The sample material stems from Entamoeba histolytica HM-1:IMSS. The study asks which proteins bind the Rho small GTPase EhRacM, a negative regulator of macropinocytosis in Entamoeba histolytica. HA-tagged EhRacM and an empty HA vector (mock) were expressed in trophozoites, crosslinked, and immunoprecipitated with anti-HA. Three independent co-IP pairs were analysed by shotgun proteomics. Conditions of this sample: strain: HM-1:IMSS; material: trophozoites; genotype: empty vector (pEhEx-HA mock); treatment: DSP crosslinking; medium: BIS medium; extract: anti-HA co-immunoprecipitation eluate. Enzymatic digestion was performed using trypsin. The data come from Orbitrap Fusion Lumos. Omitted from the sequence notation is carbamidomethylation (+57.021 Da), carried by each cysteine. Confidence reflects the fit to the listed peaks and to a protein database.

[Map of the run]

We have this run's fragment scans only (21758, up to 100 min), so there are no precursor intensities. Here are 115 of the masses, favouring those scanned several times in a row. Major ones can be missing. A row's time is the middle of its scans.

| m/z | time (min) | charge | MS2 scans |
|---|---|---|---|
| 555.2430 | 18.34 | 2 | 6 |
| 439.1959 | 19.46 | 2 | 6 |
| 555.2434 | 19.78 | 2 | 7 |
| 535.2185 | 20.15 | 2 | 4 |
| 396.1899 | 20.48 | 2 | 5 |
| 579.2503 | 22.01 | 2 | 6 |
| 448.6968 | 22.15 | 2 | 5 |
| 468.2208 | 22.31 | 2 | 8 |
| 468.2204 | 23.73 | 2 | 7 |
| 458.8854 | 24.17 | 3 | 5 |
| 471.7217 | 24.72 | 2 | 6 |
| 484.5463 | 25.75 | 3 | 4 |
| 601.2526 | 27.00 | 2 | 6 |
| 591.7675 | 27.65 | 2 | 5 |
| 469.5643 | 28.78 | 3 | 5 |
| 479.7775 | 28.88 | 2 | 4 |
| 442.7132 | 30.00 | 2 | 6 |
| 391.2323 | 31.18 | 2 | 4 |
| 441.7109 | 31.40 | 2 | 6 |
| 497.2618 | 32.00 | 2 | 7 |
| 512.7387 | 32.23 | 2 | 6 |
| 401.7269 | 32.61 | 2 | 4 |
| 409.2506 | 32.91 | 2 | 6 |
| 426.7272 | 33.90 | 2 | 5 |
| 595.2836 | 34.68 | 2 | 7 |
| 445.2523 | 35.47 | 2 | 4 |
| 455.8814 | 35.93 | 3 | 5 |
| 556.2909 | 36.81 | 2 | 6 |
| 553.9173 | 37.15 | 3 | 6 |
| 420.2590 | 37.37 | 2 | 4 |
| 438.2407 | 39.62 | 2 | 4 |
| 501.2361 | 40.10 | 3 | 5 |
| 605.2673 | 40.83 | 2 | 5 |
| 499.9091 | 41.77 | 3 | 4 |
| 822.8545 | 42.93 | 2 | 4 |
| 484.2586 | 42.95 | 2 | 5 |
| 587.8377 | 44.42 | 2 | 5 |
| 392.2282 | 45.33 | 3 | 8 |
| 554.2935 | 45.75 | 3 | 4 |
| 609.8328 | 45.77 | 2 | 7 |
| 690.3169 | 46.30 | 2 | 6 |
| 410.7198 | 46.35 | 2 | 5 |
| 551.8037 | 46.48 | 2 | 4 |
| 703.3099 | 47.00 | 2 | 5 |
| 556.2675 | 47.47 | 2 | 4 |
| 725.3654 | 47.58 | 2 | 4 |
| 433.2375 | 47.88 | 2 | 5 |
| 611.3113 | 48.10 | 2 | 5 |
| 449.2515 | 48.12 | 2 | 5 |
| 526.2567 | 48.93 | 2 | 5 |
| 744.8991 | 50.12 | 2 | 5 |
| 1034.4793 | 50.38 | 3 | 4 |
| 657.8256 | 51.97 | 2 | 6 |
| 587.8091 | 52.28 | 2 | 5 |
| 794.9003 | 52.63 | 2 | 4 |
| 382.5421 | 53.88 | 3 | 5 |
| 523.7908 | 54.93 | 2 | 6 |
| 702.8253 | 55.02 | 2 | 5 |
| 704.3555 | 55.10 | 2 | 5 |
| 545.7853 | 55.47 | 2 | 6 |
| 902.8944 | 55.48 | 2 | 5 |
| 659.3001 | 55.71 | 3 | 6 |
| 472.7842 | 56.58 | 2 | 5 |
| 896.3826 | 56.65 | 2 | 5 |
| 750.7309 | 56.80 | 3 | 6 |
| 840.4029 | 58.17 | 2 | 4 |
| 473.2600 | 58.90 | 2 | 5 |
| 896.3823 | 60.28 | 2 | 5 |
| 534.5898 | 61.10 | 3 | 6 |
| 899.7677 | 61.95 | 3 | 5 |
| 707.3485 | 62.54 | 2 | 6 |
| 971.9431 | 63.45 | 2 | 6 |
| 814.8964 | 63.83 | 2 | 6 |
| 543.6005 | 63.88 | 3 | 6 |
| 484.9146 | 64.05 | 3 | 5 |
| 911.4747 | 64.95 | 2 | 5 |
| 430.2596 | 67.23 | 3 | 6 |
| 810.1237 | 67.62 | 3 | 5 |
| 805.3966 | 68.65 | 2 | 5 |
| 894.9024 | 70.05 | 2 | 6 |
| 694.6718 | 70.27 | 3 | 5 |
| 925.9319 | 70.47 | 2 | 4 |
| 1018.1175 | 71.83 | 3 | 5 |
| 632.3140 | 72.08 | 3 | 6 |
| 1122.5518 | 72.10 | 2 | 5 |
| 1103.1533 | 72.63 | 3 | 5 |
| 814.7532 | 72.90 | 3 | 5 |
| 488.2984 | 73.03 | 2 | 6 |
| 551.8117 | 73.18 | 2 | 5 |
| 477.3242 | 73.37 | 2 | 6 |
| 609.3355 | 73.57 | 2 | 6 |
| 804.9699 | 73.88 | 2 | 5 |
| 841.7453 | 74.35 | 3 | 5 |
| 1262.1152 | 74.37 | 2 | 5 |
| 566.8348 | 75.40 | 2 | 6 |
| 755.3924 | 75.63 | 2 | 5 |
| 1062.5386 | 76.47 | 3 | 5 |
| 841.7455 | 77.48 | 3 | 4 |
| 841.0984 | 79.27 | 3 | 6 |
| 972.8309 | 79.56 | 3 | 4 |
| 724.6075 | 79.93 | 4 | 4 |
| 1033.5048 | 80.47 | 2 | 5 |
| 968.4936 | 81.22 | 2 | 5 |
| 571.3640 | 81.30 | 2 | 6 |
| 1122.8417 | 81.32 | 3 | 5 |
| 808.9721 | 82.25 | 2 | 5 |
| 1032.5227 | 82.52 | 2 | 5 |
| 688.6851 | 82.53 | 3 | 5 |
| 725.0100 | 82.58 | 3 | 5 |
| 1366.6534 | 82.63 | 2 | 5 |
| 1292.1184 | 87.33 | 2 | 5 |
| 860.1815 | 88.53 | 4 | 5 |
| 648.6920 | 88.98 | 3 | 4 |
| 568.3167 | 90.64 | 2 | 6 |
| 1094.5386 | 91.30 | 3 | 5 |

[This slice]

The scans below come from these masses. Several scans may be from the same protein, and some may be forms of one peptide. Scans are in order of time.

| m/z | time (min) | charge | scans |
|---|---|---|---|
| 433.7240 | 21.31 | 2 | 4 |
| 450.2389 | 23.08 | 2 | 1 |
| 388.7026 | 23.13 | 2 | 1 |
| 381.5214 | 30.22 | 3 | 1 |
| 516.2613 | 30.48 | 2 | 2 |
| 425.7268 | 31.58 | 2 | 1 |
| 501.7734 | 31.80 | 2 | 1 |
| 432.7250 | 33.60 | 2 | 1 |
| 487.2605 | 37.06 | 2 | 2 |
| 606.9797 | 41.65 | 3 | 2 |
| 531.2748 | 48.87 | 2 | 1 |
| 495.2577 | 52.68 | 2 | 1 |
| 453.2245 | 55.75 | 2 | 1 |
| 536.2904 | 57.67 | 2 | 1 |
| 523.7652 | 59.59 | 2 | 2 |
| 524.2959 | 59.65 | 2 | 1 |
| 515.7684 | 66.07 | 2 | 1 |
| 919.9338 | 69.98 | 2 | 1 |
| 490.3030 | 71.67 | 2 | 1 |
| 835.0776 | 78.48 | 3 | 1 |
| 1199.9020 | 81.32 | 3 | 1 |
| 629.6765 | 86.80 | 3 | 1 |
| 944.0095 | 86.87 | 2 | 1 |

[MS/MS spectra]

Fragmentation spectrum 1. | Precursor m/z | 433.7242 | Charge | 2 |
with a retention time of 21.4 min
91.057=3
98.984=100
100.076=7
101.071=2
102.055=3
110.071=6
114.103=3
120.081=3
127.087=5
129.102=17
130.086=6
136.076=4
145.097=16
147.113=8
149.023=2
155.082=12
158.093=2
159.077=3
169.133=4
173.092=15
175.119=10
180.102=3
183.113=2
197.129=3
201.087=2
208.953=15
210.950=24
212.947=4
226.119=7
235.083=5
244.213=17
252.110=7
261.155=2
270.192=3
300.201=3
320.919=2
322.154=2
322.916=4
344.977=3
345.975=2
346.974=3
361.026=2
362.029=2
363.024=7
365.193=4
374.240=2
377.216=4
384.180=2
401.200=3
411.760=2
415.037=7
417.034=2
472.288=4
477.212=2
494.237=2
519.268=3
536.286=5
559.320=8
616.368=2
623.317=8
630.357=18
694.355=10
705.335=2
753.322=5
Suggested sequence: ATASTLM[+15.9949]R - 99%
Source protein: Myosin heavy chain (EHI_110180, C4LU72)
Labelled peaks:
145.097: a2
155.082: b2-H2O
158.093: y1-NH3
173.092: b2
175.119: y1
226.119: b3-H2O
322.154: y2
472.288: y4-CH4SO
536.286: y4
559.320: y5-CH4SO
623.317: y5
630.357: y6-CH4SO
694.355: y6

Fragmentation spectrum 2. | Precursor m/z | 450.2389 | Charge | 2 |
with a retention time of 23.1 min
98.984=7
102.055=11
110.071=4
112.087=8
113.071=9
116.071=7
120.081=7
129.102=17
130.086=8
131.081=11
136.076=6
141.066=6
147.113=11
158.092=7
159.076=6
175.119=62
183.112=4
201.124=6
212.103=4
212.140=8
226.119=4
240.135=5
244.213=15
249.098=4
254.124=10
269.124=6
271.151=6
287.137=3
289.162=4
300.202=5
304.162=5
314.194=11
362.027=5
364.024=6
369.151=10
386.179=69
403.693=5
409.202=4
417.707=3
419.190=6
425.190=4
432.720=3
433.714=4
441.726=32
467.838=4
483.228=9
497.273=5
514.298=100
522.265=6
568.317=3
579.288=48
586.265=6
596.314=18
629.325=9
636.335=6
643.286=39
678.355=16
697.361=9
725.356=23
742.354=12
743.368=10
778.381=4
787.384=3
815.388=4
Suggested sequence: NRDPLER - 99%
Source protein: Myosin heavy chain (EHI_110180, C4LU72)
Labelled peaks:
102.055: immonium E
112.087: immonium R-NH3
158.092: y1-NH3
175.119: y1
254.124: b2-NH3
271.151: b2
287.137: y2-NH3
304.162: y2
369.151: b3-NH3
386.179: b3
441.726: parent-NH3²⁺
483.228: b4
497.273: y4-NH3
514.298: y4
568.317: a5
579.288: b5-NH3
596.314: b5
629.325: y5
697.361: a6
725.356: b6

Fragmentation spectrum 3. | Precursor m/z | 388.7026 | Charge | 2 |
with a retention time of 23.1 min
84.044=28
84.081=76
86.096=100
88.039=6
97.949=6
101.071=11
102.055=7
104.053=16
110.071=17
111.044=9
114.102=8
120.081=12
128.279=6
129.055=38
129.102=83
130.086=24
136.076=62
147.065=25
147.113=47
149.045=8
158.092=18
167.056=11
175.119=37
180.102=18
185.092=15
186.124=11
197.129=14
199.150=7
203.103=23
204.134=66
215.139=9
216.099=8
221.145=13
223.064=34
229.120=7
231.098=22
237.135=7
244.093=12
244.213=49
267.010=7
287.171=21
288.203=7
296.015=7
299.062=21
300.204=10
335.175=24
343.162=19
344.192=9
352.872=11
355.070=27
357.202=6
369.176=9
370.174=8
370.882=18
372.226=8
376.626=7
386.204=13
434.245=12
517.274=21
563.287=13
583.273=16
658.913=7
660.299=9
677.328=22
Suggested sequence: VNEVMGK - 99%
Source protein: Myosin heavy chain (EHI_110180, C4LU72)
Labelled peaks:
84.044: immonium E-H2O
84.081: immonium K-NH3
102.055: immonium E
104.053: immonium M
129.102: y1-H2O
130.086: y1-NH3
147.113: y1
186.124: a2
204.134: y2
335.175: y3
343.162: b3
434.245: y4
563.287: y5
660.299: y6-NH3
677.328: y6

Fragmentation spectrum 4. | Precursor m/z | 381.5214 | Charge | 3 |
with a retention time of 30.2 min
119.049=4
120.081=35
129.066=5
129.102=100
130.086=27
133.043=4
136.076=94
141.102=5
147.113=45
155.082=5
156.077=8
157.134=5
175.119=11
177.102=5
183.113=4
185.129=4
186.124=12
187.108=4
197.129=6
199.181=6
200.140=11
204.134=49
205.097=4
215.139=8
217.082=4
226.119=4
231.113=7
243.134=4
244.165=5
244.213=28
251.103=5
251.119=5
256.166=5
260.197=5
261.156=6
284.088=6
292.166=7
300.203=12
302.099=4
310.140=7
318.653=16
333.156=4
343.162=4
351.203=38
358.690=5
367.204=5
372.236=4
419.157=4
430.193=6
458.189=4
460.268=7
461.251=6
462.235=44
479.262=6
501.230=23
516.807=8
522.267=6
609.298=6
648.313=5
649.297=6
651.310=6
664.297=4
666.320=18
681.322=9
Suggested sequence: AKEGDYQFGK - 99%
Source protein: Myosin heavy chain (EHI_110180, C4LU72)
Labelled peaks:
120.081: immonium F
129.102: y1-H2O
130.086: y1-NH3
136.076: immonium Y
147.113: y1
177.102: FG-CO internal
183.113: b2-NH3
186.124: y2-H2O
187.108: y2-NH3
200.140: b2
204.134: y2
205.097: FG internal
251.119: b5²⁺
284.088: EGD-H2O internal
302.099: EGD internal
333.156: QFG internal
351.203: y3
430.193: KEGD internal
461.251: y4-H2O
462.235: y4-NH3
479.262: y4
501.230: b5
664.297: b6

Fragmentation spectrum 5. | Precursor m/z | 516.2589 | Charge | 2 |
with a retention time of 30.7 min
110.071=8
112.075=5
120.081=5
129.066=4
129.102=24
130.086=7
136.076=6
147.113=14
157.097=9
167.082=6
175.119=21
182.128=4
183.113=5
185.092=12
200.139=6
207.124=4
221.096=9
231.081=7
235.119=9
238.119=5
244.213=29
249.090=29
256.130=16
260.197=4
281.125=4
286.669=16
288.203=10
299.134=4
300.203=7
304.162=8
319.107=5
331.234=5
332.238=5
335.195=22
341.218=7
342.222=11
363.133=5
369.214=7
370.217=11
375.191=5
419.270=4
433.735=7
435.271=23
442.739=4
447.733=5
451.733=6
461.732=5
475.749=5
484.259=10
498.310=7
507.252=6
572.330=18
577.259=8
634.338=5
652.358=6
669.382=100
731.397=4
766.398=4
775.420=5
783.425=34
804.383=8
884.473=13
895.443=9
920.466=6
Suggested sequence: M[+15.9949]TNPHFIR - 99%
Source protein: Myosin heavy chain (EHI_110180, C4LU72)
Labelled peaks:
110.071: immonium H
120.081: immonium F
175.119: y1
185.092: b2-CH4SO
207.124: PH-CO internal
221.096: a2
231.081: b2-H2O
235.119: PH internal
249.090: b2
286.669: y4²⁺
288.203: y2
299.134: b3-CH4SO
335.195: y5²⁺
363.133: b3
433.735: y7-H2O²⁺
435.271: y3
442.739: y7²⁺
484.259: parent-CH4SO²⁺
507.252: parent-H2O²⁺
572.330: y4
652.358: y5-NH3
669.382: y5
766.398: y6-NH3
783.425: y6
884.473: y7

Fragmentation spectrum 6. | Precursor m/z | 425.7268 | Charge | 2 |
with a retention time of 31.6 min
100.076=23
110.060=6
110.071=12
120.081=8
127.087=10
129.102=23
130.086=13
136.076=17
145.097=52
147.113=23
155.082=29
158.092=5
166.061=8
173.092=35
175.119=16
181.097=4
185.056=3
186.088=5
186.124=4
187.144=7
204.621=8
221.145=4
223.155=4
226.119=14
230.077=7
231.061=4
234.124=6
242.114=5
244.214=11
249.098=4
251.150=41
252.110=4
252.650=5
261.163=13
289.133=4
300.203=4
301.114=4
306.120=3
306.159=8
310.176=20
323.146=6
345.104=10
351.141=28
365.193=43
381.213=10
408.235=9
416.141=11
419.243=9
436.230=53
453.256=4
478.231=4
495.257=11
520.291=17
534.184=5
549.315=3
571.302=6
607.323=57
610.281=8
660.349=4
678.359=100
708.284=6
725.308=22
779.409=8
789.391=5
Compared with scan 1, this peptide measures about 15.99 Da lighter. Shared peaks include scan 1's b2 and y1. Moved by the same mass: scan 1's y2 to 306.159, y4 to 520.291, y5 to 607.323, y6 to 678.359.
Suggested sequence: ATASTLMR - 99%
Source protein: Myosin heavy chain (EHI_110180, C4LU72)
Labelled peaks:
145.097: a2
155.082: b2-H2O
158.092: y1-NH3
173.092: b2
175.119: y1
226.119: b3-H2O
289.133: y2-NH3
306.159: y2
419.243: y3
520.291: y4
607.323: y5
660.349: y6-H2O
678.359: y6
779.409: y7
Likely also present: IHNAIDDNAYK (3+), giving y1 147.113, b2 251.150, y2 310.176, b3 365.193, y3 381.213, b4 436.230, y4 495.257, b5 549.315, y5 610.281, y6 725.308

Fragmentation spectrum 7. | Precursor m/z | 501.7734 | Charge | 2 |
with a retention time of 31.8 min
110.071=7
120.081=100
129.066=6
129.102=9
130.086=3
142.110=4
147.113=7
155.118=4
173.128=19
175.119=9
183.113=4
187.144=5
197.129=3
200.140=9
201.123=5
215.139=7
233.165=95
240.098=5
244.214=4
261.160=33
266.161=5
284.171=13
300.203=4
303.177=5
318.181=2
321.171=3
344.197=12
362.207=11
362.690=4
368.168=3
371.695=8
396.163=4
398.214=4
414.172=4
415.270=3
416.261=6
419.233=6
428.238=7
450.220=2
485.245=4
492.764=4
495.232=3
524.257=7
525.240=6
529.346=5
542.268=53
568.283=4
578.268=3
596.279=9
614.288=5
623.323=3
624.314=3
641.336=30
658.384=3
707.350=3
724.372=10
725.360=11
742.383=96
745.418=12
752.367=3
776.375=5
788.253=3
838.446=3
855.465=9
Suggested sequence: FLTVGSNHK - 99%
Source protein: Myosin heavy chain (EHI_110180, C4LU72)
Labelled peaks:
110.071: immonium H
120.081: immonium F
129.102: y1-H2O
130.086: y1-NH3
147.113: y1
173.128: TV-CO internal
183.113: TV-H2O internal
187.144: LT-CO internal
197.129: LT-H2O internal
201.123: TV internal
215.139: LT internal
233.165: a2
261.160: b2
266.161: y2-H2O
284.171: y2
321.171: y6²⁺
344.197: b3-H2O
362.207: b3
362.690: y7-H2O²⁺
371.695: y7²⁺
396.163: GSNH internal
398.214: y3
419.233: y8-H2O²⁺
428.238: y8²⁺
485.245: y4
492.764: parent-H2O²⁺
524.257: y5-H2O
525.240: y5-NH3
542.268: y5
623.323: y6-H2O
624.314: y6-NH3
641.336: y6
724.372: y7-H2O
725.360: y7-NH3
742.383: y7
838.446: y8-NH3
855.465: y8

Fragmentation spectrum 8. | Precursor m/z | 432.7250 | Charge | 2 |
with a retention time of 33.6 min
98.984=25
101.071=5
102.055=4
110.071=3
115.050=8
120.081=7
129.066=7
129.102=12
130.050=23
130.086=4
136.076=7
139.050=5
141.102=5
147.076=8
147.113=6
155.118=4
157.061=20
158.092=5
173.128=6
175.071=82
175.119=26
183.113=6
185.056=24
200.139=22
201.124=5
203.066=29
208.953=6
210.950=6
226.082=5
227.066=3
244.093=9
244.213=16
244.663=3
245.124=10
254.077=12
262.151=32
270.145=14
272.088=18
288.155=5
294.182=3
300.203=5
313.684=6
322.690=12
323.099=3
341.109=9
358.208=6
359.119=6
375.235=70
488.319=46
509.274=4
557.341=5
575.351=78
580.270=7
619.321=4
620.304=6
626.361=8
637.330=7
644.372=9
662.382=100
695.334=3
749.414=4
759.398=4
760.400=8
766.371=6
Suggested sequence: DSSSLISR - 99%
Source protein: Myosin heavy chain (EHI_110180, C4LU72)
Labelled peaks:
158.092: y1-NH3
173.128: SL-CO internal
175.071: a2
175.119: y1
183.113: SL-H2O internal
185.056: b2-H2O
201.124: SL internal
203.066: b2
244.663: y4²⁺
245.124: y2-NH3
262.151: y2
270.145: SSL-H2O internal
272.088: b3-H2O
288.155: SSL internal
322.690: y6-H2O²⁺
358.208: y3-NH3
359.119: b4-H2O
375.235: y3
488.319: y4
557.341: y5-H2O
575.351: y5
644.372: y6-H2O
662.382: y6
749.414: y7

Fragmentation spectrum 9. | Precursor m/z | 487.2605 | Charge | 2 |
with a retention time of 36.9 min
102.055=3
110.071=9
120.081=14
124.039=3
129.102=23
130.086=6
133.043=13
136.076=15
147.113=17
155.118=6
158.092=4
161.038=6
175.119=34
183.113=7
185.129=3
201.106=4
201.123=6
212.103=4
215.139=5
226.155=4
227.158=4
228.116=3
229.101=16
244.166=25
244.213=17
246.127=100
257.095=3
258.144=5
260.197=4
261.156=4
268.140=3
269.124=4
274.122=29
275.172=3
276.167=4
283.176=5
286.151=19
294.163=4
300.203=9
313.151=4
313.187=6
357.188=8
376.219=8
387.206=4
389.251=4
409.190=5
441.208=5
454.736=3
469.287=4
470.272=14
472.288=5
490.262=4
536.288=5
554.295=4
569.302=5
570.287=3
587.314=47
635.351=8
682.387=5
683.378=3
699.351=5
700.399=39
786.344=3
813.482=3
Suggested sequence: CILPNTQK - 99%
Source protein: Myosin heavy chain (EHI_110180, C4LU72)
Labelled peaks:
129.102: y1-H2O
130.086: y1-NH3
133.043: a1
147.113: y1
212.103: PN internal
246.127: a2
258.144: y2-NH3
274.122: b2
275.172: y2
294.163: y5²⁺
313.151: PNT internal
376.219: y3
387.206: b3
441.208: PNTQ internal
490.262: y4
569.302: y5-H2O
570.287: y5-NH3
587.314: y5
682.387: y6-H2O
683.378: y6-NH3
699.351: b6
700.399: y6
813.482: y7

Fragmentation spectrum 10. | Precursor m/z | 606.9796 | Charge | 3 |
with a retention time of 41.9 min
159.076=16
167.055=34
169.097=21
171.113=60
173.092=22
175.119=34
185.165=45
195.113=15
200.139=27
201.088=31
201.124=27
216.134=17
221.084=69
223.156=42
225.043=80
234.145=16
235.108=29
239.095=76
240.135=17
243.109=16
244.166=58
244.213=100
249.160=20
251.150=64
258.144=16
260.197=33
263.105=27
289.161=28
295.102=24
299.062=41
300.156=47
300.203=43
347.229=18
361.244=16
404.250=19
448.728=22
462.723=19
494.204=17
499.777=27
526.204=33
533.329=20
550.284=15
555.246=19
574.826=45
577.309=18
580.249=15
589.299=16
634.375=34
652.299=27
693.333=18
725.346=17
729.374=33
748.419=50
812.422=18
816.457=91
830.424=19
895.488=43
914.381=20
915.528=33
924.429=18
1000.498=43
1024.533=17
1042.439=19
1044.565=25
Suggested sequence: HLSKEEAEFNTTATLK - 99%
Source protein: Myosin heavy chain (EHI_110180, C4LU72)
Labelled peaks:
223.156: a2
251.150: b2
260.197: y2
289.161: b5-H2O²⁺
361.244: y3
462.723: b8²⁺
533.329: y5
577.309: b5-H2O
634.375: y6
748.419: y7
895.488: y8
1024.533: y9
Likely also present: VAEVGGANVSIAK (2+), giving b2 171.113, b3 300.156, y9 816.457, y10 915.528, y11 1044.565

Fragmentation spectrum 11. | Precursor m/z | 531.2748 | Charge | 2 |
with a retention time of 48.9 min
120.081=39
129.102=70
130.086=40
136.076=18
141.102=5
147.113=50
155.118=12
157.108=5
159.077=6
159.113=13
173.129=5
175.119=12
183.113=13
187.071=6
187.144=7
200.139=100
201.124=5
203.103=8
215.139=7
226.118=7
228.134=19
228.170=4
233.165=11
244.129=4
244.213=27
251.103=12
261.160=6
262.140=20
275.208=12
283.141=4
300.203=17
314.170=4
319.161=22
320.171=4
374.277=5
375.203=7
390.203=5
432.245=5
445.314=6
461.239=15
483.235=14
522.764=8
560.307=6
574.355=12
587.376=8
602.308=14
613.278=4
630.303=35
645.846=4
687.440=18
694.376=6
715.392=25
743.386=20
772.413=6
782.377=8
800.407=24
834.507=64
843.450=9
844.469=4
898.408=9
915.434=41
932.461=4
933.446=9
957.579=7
Suggested sequence: RYYFLGDK - 99%
Source protein: Myosin heavy chain (EHI_110180, C4LU72)
Labelled peaks:
120.081: immonium F
129.102: y1-H2O
130.086: y1-NH3
136.076: immonium Y
147.113: y1
244.129: y2-H2O
262.140: y2
319.161: y3
320.171: b2
432.245: y4
483.235: b3
522.764: parent-NH3²⁺
602.308: a4
613.278: b4-NH3
630.303: b4
715.392: a5
743.386: b5
772.413: a6
800.407: b6
898.408: b7-NH3
915.434: b7
Likely also present: NIFIEAVKK (2+), giving b2 228.134, y2 275.208, y3 374.277, b3 375.203, y4 445.314, y5 574.355, y6 687.440, y7 834.507

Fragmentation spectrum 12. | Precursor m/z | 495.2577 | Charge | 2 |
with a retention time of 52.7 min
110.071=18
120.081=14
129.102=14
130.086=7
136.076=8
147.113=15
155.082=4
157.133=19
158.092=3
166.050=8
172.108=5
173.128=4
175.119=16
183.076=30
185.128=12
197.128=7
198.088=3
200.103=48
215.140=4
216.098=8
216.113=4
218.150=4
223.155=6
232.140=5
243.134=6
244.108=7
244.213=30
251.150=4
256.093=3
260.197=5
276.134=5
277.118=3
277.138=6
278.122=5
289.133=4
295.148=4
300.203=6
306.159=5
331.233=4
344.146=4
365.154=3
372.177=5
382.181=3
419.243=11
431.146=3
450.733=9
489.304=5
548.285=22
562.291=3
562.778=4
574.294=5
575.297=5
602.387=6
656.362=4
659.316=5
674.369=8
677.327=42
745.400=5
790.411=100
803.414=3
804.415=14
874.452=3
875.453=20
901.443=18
Suggested sequence: AQLEELMR - 99%
Source protein: Myosin heavy chain (EHI_110180, C4LU72)
Labelled peaks:
158.092: y1-NH3
172.108: a2
175.119: y1
183.076: b2-NH3
200.103: b2
215.140: LE-CO internal
243.134: LE internal
289.133: y2-NH3
306.159: y2
372.177: LEE internal
419.243: y3
450.733: y7-H2O²⁺
548.285: y4
659.316: y5-H2O
677.327: y5
790.411: y6
901.443: y7-NH3
Likely also present: IAELDDLAK (2+), giving y1 147.113, b2 185.128, y2 218.150, y3 331.233, y6 674.369, y7 803.414, y8 874.452

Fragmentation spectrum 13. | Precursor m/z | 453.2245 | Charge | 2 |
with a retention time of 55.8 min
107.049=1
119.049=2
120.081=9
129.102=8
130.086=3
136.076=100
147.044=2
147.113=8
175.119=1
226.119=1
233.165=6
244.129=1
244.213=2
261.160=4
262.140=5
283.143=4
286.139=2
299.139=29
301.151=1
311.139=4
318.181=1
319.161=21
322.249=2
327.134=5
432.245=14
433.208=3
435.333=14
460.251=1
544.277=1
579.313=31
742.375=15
Against scan 11, this peptide measures about 156.10 Da lighter. Recurring here: that scan's y1, y2, y3 and y4. Shifted by that mass: scan 11's b3 to 327.134 (b2 here).
Suggested sequence: YYFLGDK - 99%
Source protein: Myosin heavy chain (EHI_110180, C4LU72)
Labelled peaks:
120.081: immonium F
129.102: y1-H2O
130.086: y1-NH3
136.076: immonium Y
147.113: y1
233.165: FL-CO internal
244.129: y2-H2O
261.160: FL internal
262.140: y2
283.143: YF-CO internal
286.139: LGD internal
299.139: a2
301.151: y3-H2O
311.139: YF internal
318.181: FLG internal
319.161: y3
327.134: b2
432.245: y4
433.208: FLGD internal
579.313: y5
742.375: y6

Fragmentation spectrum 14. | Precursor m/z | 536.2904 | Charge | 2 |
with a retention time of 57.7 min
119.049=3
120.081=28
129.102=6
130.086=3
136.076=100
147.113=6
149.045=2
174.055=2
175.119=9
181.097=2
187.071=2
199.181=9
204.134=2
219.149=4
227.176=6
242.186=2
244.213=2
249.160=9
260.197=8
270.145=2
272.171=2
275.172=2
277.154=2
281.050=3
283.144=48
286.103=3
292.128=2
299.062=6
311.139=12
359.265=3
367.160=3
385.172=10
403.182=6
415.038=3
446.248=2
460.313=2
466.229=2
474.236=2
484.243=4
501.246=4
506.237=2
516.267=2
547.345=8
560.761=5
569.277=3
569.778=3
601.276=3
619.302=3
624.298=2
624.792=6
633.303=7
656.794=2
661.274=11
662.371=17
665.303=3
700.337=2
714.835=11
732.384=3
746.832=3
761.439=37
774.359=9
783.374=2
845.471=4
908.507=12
Suggested sequence: YFVDSTVLK - 99%
Source protein: Myosin heavy chain (EHI_110180, C4LU72)
Labelled peaks:
120.081: immonium F
129.102: y1-H2O
130.086: y1-NH3
136.076: immonium Y
147.113: y1
242.186: y2-H2O
260.197: y2
283.144: a2
311.139: b2
359.265: y3
403.182: VDST internal
446.248: y8-NH3²⁺
460.313: y4
547.345: y5
662.371: y6
761.439: y7
908.507: y8

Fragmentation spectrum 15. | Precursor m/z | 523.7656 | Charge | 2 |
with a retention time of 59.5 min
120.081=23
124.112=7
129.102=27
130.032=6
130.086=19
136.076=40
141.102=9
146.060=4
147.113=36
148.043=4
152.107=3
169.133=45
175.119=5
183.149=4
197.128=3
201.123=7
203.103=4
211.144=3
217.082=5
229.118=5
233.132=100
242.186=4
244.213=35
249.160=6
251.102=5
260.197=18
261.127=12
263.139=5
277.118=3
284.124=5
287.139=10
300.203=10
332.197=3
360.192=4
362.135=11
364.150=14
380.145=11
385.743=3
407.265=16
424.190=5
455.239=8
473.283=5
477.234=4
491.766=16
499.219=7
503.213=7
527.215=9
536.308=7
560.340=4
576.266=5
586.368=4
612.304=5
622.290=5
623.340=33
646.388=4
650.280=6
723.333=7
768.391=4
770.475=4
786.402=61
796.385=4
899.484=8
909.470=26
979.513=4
Suggested sequence: M[+15.9949]IYSEFLK - 99%
Source protein: Myosin heavy chain (EHI_110180, C4LU72)
Labelled peaks:
120.081: immonium F
129.102: y1-H2O
130.086: y1-NH3
136.076: immonium Y
147.113: y1
197.128: b2-CH4SO
217.082: SE internal
233.132: a2
242.186: y2-H2O
251.102: YS internal
260.197: y2
261.127: b2
277.118: EF internal
360.192: b3-CH4SO
362.135: YSE-H2O internal
364.150: SEF internal
380.145: YSE internal
407.265: y3
424.190: b3
477.234: SEFL internal
491.766: parent-CH4SO²⁺
527.215: YSEF internal
536.308: y4
576.266: b5-CH4SO
623.340: y5
723.333: b6-CH4SO
768.391: y6-H2O
786.402: y6
899.484: y7

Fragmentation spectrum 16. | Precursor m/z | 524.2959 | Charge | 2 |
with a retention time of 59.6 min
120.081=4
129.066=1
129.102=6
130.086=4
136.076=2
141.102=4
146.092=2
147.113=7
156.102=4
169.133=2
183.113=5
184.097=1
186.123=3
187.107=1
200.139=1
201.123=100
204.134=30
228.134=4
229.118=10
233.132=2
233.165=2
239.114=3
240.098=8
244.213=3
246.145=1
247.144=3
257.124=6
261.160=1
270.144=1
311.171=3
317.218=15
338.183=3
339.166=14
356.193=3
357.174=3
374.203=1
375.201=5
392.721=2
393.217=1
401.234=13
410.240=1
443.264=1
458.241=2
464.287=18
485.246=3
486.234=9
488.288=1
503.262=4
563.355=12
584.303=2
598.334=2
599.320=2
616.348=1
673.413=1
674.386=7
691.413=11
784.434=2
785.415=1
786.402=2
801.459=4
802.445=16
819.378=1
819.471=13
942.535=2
Suggested sequence: DIQQVFIGK - 99%
Source protein: Myosin heavy chain (EHI_110180, C4LU72)
Labelled peaks:
120.081: immonium F
129.102: y1-H2O
130.086: y1-NH3
147.113: y1
186.123: y2-H2O
187.107: y2-NH3
200.139: QV-CO internal
201.123: a2
204.134: y2
228.134: QV internal
229.118: b2
233.165: FI-CO internal
247.144: VF internal
257.124: QQ internal
261.160: FI internal
317.218: y3
339.166: b3-H2O
356.193: QQV internal
357.174: b3
375.201: QVF internal
410.240: y7²⁺
464.287: y4
488.288: QVFI internal
503.262: QQVF internal
563.355: y5
584.303: b5
674.386: y6-NH3
691.413: y6
802.445: y7-NH3
819.471: y7

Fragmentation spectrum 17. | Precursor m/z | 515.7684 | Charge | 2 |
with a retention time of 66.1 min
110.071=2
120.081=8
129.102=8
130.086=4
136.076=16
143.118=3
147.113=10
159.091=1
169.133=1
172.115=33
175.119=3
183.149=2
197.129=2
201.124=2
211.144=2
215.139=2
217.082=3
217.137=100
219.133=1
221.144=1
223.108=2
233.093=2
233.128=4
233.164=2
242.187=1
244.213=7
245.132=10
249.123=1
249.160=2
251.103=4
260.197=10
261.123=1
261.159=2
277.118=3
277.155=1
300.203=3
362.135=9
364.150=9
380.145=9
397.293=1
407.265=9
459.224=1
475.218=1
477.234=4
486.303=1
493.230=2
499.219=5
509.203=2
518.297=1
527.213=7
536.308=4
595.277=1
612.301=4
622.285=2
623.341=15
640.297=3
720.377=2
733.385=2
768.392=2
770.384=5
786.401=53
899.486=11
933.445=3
Against scan 15, the neutral mass is about 15.99 Da lighter. The peaks in common include that scan's y1, y2, y3, y4, y5, y6 and y7. Shifted by that mass: scan 15's b2 to 245.132.
Suggested sequence: MIYSEFLK - 99%
Source protein: Myosin heavy chain (EHI_110180, C4LU72)
Labelled peaks:
120.081: immonium F
129.102: y1-H2O
130.086: y1-NH3
136.076: immonium Y
147.113: y1
217.082: SE internal
217.137: a2
223.108: YS-CO internal
233.093: YS-H2O internal
233.164: FL-CO internal
242.187: y2-H2O
245.132: b2
249.123: EF-CO internal
249.160: IY-CO internal
251.103: YS internal
260.197: y2
261.159: FL internal
277.118: EF internal
277.155: IY internal
362.135: YSE-H2O internal
364.150: SEF internal
380.145: YSE internal
407.265: y3
477.234: SEFL internal
493.230: IYSE internal
518.297: y4-H2O
527.213: YSEF internal
536.308: y4
623.341: y5
768.392: y6-H2O
786.401: y6
899.486: y7

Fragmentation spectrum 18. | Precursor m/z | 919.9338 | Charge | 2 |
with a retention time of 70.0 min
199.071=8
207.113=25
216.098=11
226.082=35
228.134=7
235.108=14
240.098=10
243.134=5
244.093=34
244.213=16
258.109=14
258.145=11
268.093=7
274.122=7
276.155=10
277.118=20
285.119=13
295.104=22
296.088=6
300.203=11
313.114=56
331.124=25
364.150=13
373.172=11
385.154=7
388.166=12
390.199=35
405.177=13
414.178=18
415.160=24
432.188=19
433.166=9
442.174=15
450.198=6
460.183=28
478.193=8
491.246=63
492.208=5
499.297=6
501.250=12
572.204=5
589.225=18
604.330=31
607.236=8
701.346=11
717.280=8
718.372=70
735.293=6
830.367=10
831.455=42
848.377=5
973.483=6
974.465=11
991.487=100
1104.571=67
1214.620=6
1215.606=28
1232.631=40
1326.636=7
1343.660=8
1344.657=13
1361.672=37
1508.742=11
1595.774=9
Suggested sequence: ENSFEQLCINLTNEK - 99%
Source protein: Myosin heavy chain (EHI_110180, C4LU72)
Labelled peaks:
207.113: SF-CO internal
216.098: a2
226.082: b2-H2O
228.134: IN internal
235.108: SF internal
240.098: EQ-H2O internal
244.093: b2
258.109: EQ internal
258.145: y2-H2O
274.122: LC internal
276.155: y2
277.118: FE internal
313.114: b3-H2O
331.124: b3
364.150: SFE internal
373.172: y3-NH3
388.166: CIN internal
390.199: y3
405.177: FEQ internal
450.198: a4
460.183: b4-H2O
478.193: b4
491.246: y4
492.208: SFEQ internal
501.250: LCIN internal
589.225: b5-H2O
604.330: y5
607.236: b5
701.346: y6-NH3
717.280: b6-H2O
718.372: y6
735.293: b6
830.367: b7-H2O
831.455: y7
848.377: b7
973.483: y8-H2O
974.465: y8-NH3
991.487: y8
1104.571: y9
1214.620: y10-H2O
1215.606: y10-NH3
1232.631: y10
1343.660: y11-H2O
1344.657: y11-NH3
1361.672: y11
1508.742: y12
1595.774: y13

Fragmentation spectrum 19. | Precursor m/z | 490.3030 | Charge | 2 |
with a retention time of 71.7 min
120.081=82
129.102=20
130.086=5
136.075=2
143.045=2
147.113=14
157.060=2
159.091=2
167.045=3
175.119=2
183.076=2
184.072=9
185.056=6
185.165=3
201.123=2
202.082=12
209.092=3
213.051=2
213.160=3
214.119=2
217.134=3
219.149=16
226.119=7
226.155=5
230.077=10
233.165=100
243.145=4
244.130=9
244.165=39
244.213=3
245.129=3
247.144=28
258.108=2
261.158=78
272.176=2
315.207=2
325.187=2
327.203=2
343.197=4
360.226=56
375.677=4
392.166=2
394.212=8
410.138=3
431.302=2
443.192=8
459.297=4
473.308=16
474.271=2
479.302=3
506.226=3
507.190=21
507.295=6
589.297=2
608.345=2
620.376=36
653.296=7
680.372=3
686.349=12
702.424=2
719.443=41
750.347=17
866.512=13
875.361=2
Suggested sequence: LFVFIVNK - 99%
Source protein: Myosin heavy chain (EHI_110180, C4LU72)
Labelled peaks:
120.081: immonium F
129.102: y1-H2O
130.086: y1-NH3
147.113: y1
185.165: IV-CO internal
213.160: IV internal
214.119: VN internal
219.149: FV-CO internal
233.165: a2
243.145: b2-H2O
244.130: y2-NH3
247.144: FV internal
261.158: b2
327.203: IVN internal
343.197: y3-NH3
360.226: b3
394.212: FVF internal
459.297: VFIV internal
473.308: y4
474.271: FIVN internal
479.302: a4
507.295: b4
620.376: b5
702.424: y6-NH3
719.443: b6
866.512: y7

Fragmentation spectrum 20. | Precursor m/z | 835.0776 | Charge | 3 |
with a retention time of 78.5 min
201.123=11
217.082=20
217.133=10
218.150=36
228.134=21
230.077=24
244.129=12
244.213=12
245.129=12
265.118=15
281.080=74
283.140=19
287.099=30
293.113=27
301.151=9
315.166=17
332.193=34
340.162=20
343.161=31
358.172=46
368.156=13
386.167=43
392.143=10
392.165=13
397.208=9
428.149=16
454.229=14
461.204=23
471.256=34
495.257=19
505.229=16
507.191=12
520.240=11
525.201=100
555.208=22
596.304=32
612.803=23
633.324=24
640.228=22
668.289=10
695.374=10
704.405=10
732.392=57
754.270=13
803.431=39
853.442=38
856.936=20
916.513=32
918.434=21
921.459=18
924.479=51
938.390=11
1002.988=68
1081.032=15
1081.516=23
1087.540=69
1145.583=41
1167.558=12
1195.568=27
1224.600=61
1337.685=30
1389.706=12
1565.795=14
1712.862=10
Suggested sequence: IGGDGVYEFDILHYAGTVTYNAK - 99%
Source protein: Myosin heavy chain (EHI_110180, C4LU72)
Labelled peaks:
201.123: y2-NH3
218.150: y2
228.134: b3
230.077: GGD internal
265.118: TY internal
287.099: GGDG internal
293.113: YE internal
315.166: y3-NH3
332.193: y3
343.161: b4
392.143: EFD internal
454.229: y9-NH3²⁺
495.257: y4
505.229: EFDI internal
555.208: YEFD internal
596.304: y5
612.803: y11²⁺
695.374: y6
853.442: y8
856.936: y15²⁺
921.459: y16²⁺
924.479: y9
1002.988: y17²⁺
1081.032: y19²⁺
1087.540: y10
1195.568: y22²⁺
1224.600: y11
1337.685: y12
1565.795: y14
1712.862: y15

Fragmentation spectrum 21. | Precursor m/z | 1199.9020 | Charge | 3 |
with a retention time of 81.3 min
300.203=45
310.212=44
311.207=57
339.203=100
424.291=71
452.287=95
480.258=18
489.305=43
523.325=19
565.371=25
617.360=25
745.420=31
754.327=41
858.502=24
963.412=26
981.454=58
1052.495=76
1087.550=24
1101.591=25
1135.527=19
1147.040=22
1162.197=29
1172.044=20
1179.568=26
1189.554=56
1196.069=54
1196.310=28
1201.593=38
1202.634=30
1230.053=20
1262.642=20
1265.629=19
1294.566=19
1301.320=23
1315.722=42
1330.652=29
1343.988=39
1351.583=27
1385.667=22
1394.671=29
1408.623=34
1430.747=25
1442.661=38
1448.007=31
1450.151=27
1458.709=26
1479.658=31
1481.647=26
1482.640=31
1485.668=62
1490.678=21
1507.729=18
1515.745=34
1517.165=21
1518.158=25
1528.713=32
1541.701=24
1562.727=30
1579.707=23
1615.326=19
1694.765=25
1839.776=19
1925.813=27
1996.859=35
Suggested sequence: IPAGILAM[+15.9949]LDEQSFVASGSDENFHANICNTFGR - 90%
Source protein: Myosin heavy chain (EHI_110180, C4LU72)
Labelled peaks:
311.207: a4
339.203: b4
424.291: a5
452.287: b5
480.258: y4
523.325: PAGILA internal
565.371: b6
754.327: y6
963.412: y17²⁺
981.454: y8
1052.495: y9
1162.197: y32³⁺
1189.554: y10
1351.583: y24²⁺
1481.647: y26²⁺
1517.165: y27²⁺
1579.707: y13
1925.813: y17
1996.859: y18

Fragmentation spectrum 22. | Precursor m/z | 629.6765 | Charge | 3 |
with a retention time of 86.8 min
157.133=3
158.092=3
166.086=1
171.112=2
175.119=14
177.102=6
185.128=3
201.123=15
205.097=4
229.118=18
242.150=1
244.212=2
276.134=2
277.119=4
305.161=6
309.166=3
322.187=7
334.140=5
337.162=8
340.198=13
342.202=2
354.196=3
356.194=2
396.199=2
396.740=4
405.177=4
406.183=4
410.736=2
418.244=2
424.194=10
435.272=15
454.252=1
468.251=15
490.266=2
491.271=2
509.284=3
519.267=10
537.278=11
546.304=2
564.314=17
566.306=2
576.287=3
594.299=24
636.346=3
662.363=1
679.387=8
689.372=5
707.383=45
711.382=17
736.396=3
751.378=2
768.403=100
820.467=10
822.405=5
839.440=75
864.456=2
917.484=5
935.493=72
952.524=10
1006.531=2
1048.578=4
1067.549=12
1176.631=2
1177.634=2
Suggested sequence: AGAHSIGILDIAGFEIFR - 99%
Source protein: Myosin heavy chain (EHI_110180, C4LU72)
Labelled peaks:
157.133: IA-CO internal
158.092: y1-NH3
171.112: IG internal
175.119: y1
177.102: GF-CO internal
185.128: IA internal
201.123: SI internal
205.097: GF internal
229.118: LD internal
242.150: IAG internal
276.134: AGF internal
277.119: FE internal
305.161: y2-NH3
309.166: a4
322.187: y2
334.140: GFE internal
337.162: b4
342.202: ILD internal
354.196: b8²⁺
356.194: y5²⁺
396.199: a5
405.177: AGFE internal
406.183: b5-H2O
410.736: b9²⁺
418.244: y3-NH3
424.194: b5
435.272: y3
468.251: b10²⁺
509.284: a6
519.267: b6-H2O
537.278: b6
546.304: y4-H2O
564.314: y4
566.306: a7
576.287: b7-H2O
594.299: b7
679.387: a8
689.372: b8-H2O
707.383: b8
711.382: y5
751.378: y6-NH3
768.403: y6
820.467: b9
839.440: y7
917.484: b10-H2O
935.493: b10
952.524: y8
1048.578: b11
1067.549: y9
1176.631: b13
1177.634: b13 M+1

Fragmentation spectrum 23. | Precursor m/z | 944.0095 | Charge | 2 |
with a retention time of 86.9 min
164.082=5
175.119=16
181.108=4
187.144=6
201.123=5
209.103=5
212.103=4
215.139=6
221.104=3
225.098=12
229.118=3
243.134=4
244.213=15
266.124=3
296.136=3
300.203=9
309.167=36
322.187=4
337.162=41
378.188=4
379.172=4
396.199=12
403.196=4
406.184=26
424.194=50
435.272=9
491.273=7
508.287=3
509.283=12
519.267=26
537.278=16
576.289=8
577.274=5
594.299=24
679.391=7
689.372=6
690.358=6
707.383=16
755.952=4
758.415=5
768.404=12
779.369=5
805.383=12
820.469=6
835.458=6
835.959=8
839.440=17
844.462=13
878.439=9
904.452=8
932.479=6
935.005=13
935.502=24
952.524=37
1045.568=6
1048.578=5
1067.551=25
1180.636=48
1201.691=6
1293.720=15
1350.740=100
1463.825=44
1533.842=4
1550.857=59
Same neutral mass as scan 22, in a different charge state and at about the same time. Recurring here: that scan's b11, y1, y2, y3, y6, y7, y8 and y9.
Suggested sequence: AGAHSIGILDIAGFEIFR - 99%
Source protein: Myosin heavy chain (EHI_110180, C4LU72)
Labelled peaks:
175.119: y1
181.108: AH-CO internal
201.123: SI internal
209.103: AH internal
215.139: EI-CO internal
225.098: HS internal
229.118: LD internal
243.134: EI internal
266.124: GAH internal
296.136: AHS internal
309.167: a4
322.187: y2
337.162: b4
396.199: a5
406.184: b5-H2O
424.194: b5
435.272: y3
509.283: a6
519.267: b6-H2O
537.278: b6
576.289: b7-H2O
594.299: b7
679.391: a8
689.372: b8-H2O
707.383: b8
768.404: y6
820.469: b9
835.458: y15-H2O²⁺
835.959: y15-H2O²⁺ M+1
839.440: y7
844.462: y15²⁺
935.005: parent-H2O²⁺
935.502: b10
952.524: y8
1048.578: b11
1067.551: y9
1180.636: y10
1293.720: y11
1350.740: y12
1463.825: y13
1533.842: y14-NH3
1550.857: y14

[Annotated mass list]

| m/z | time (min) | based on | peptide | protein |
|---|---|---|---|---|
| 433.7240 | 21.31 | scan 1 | ATASTLM[+15.9949]R | Myosin heavy chain (C4LU72) |
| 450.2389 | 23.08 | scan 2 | NRDPLER | Myosin heavy chain (C4LU72) |
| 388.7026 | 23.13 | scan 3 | VNEVMGK | Myosin heavy chain (C4LU72) |
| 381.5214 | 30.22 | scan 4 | AKEGDYQFGK | Myosin heavy chain (C4LU72) |
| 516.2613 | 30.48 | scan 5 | M[+15.9949]TNPHFIR | Myosin heavy chain (C4LU72) |
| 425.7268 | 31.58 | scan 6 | ATASTLMR | Myosin heavy chain (C4LU72) |
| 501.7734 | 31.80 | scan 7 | FLTVGSNHK | Myosin heavy chain (C4LU72) |
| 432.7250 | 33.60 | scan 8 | DSSSLISR | Myosin heavy chain (C4LU72) |
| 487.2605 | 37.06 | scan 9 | CILPNTQK | Myosin heavy chain (C4LU72) |
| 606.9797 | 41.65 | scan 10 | HLSKEEAEFNTTATLK | Myosin heavy chain (C4LU72) |
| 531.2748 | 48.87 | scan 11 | RYYFLGDK | Myosin heavy chain (C4LU72) |
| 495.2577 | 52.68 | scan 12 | AQLEELMR | Myosin heavy chain (C4LU72) |
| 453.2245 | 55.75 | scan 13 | YYFLGDK | Myosin heavy chain (C4LU72) |
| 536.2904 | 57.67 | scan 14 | YFVDSTVLK | Myosin heavy chain (C4LU72) |
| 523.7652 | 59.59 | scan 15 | M[+15.9949]IYSEFLK | Myosin heavy chain (C4LU72) |
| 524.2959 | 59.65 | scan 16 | DIQQVFIGK | Myosin heavy chain (C4LU72) |
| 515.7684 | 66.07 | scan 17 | MIYSEFLK | Myosin heavy chain (C4LU72) |
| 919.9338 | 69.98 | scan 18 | ENSFEQLCINLTNEK | Myosin heavy chain (C4LU72) |
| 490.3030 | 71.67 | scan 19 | LFVFIVNK | Myosin heavy chain (C4LU72) |
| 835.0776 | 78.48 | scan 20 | IGGDGVYEFDILHYAGTVTYNAK | Myosin heavy chain (C4LU72) |
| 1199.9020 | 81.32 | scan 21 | IPAGILAM[+15.9949]LDEQSFVASGSDENFHANICNTFGR | Myosin heavy chain (C4LU72) |
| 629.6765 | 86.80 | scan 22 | AGAHSIGILDIAGFEIFR | Myosin heavy chain (C4LU72) |
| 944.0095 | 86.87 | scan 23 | AGAHSIGILDIAGFEIFR | Myosin heavy chain (C4LU72) |

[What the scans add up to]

- Scans 1, 2, 3, 4, 5, 6, 7, 8, 9, 10, 11, 12, 13, 14, 15, 16, 17, 18, 19, 20, 21, 22 and 23: 20 peptides of Myosin heavy chain (EHI_110180, C4LU72). These scans cover residues 429-444, 450-497, 541-573, 583-605, 611-634, 662-678, 682-697, 701-709, 731-746, 756-763 and 777-786 of its 2151 residues.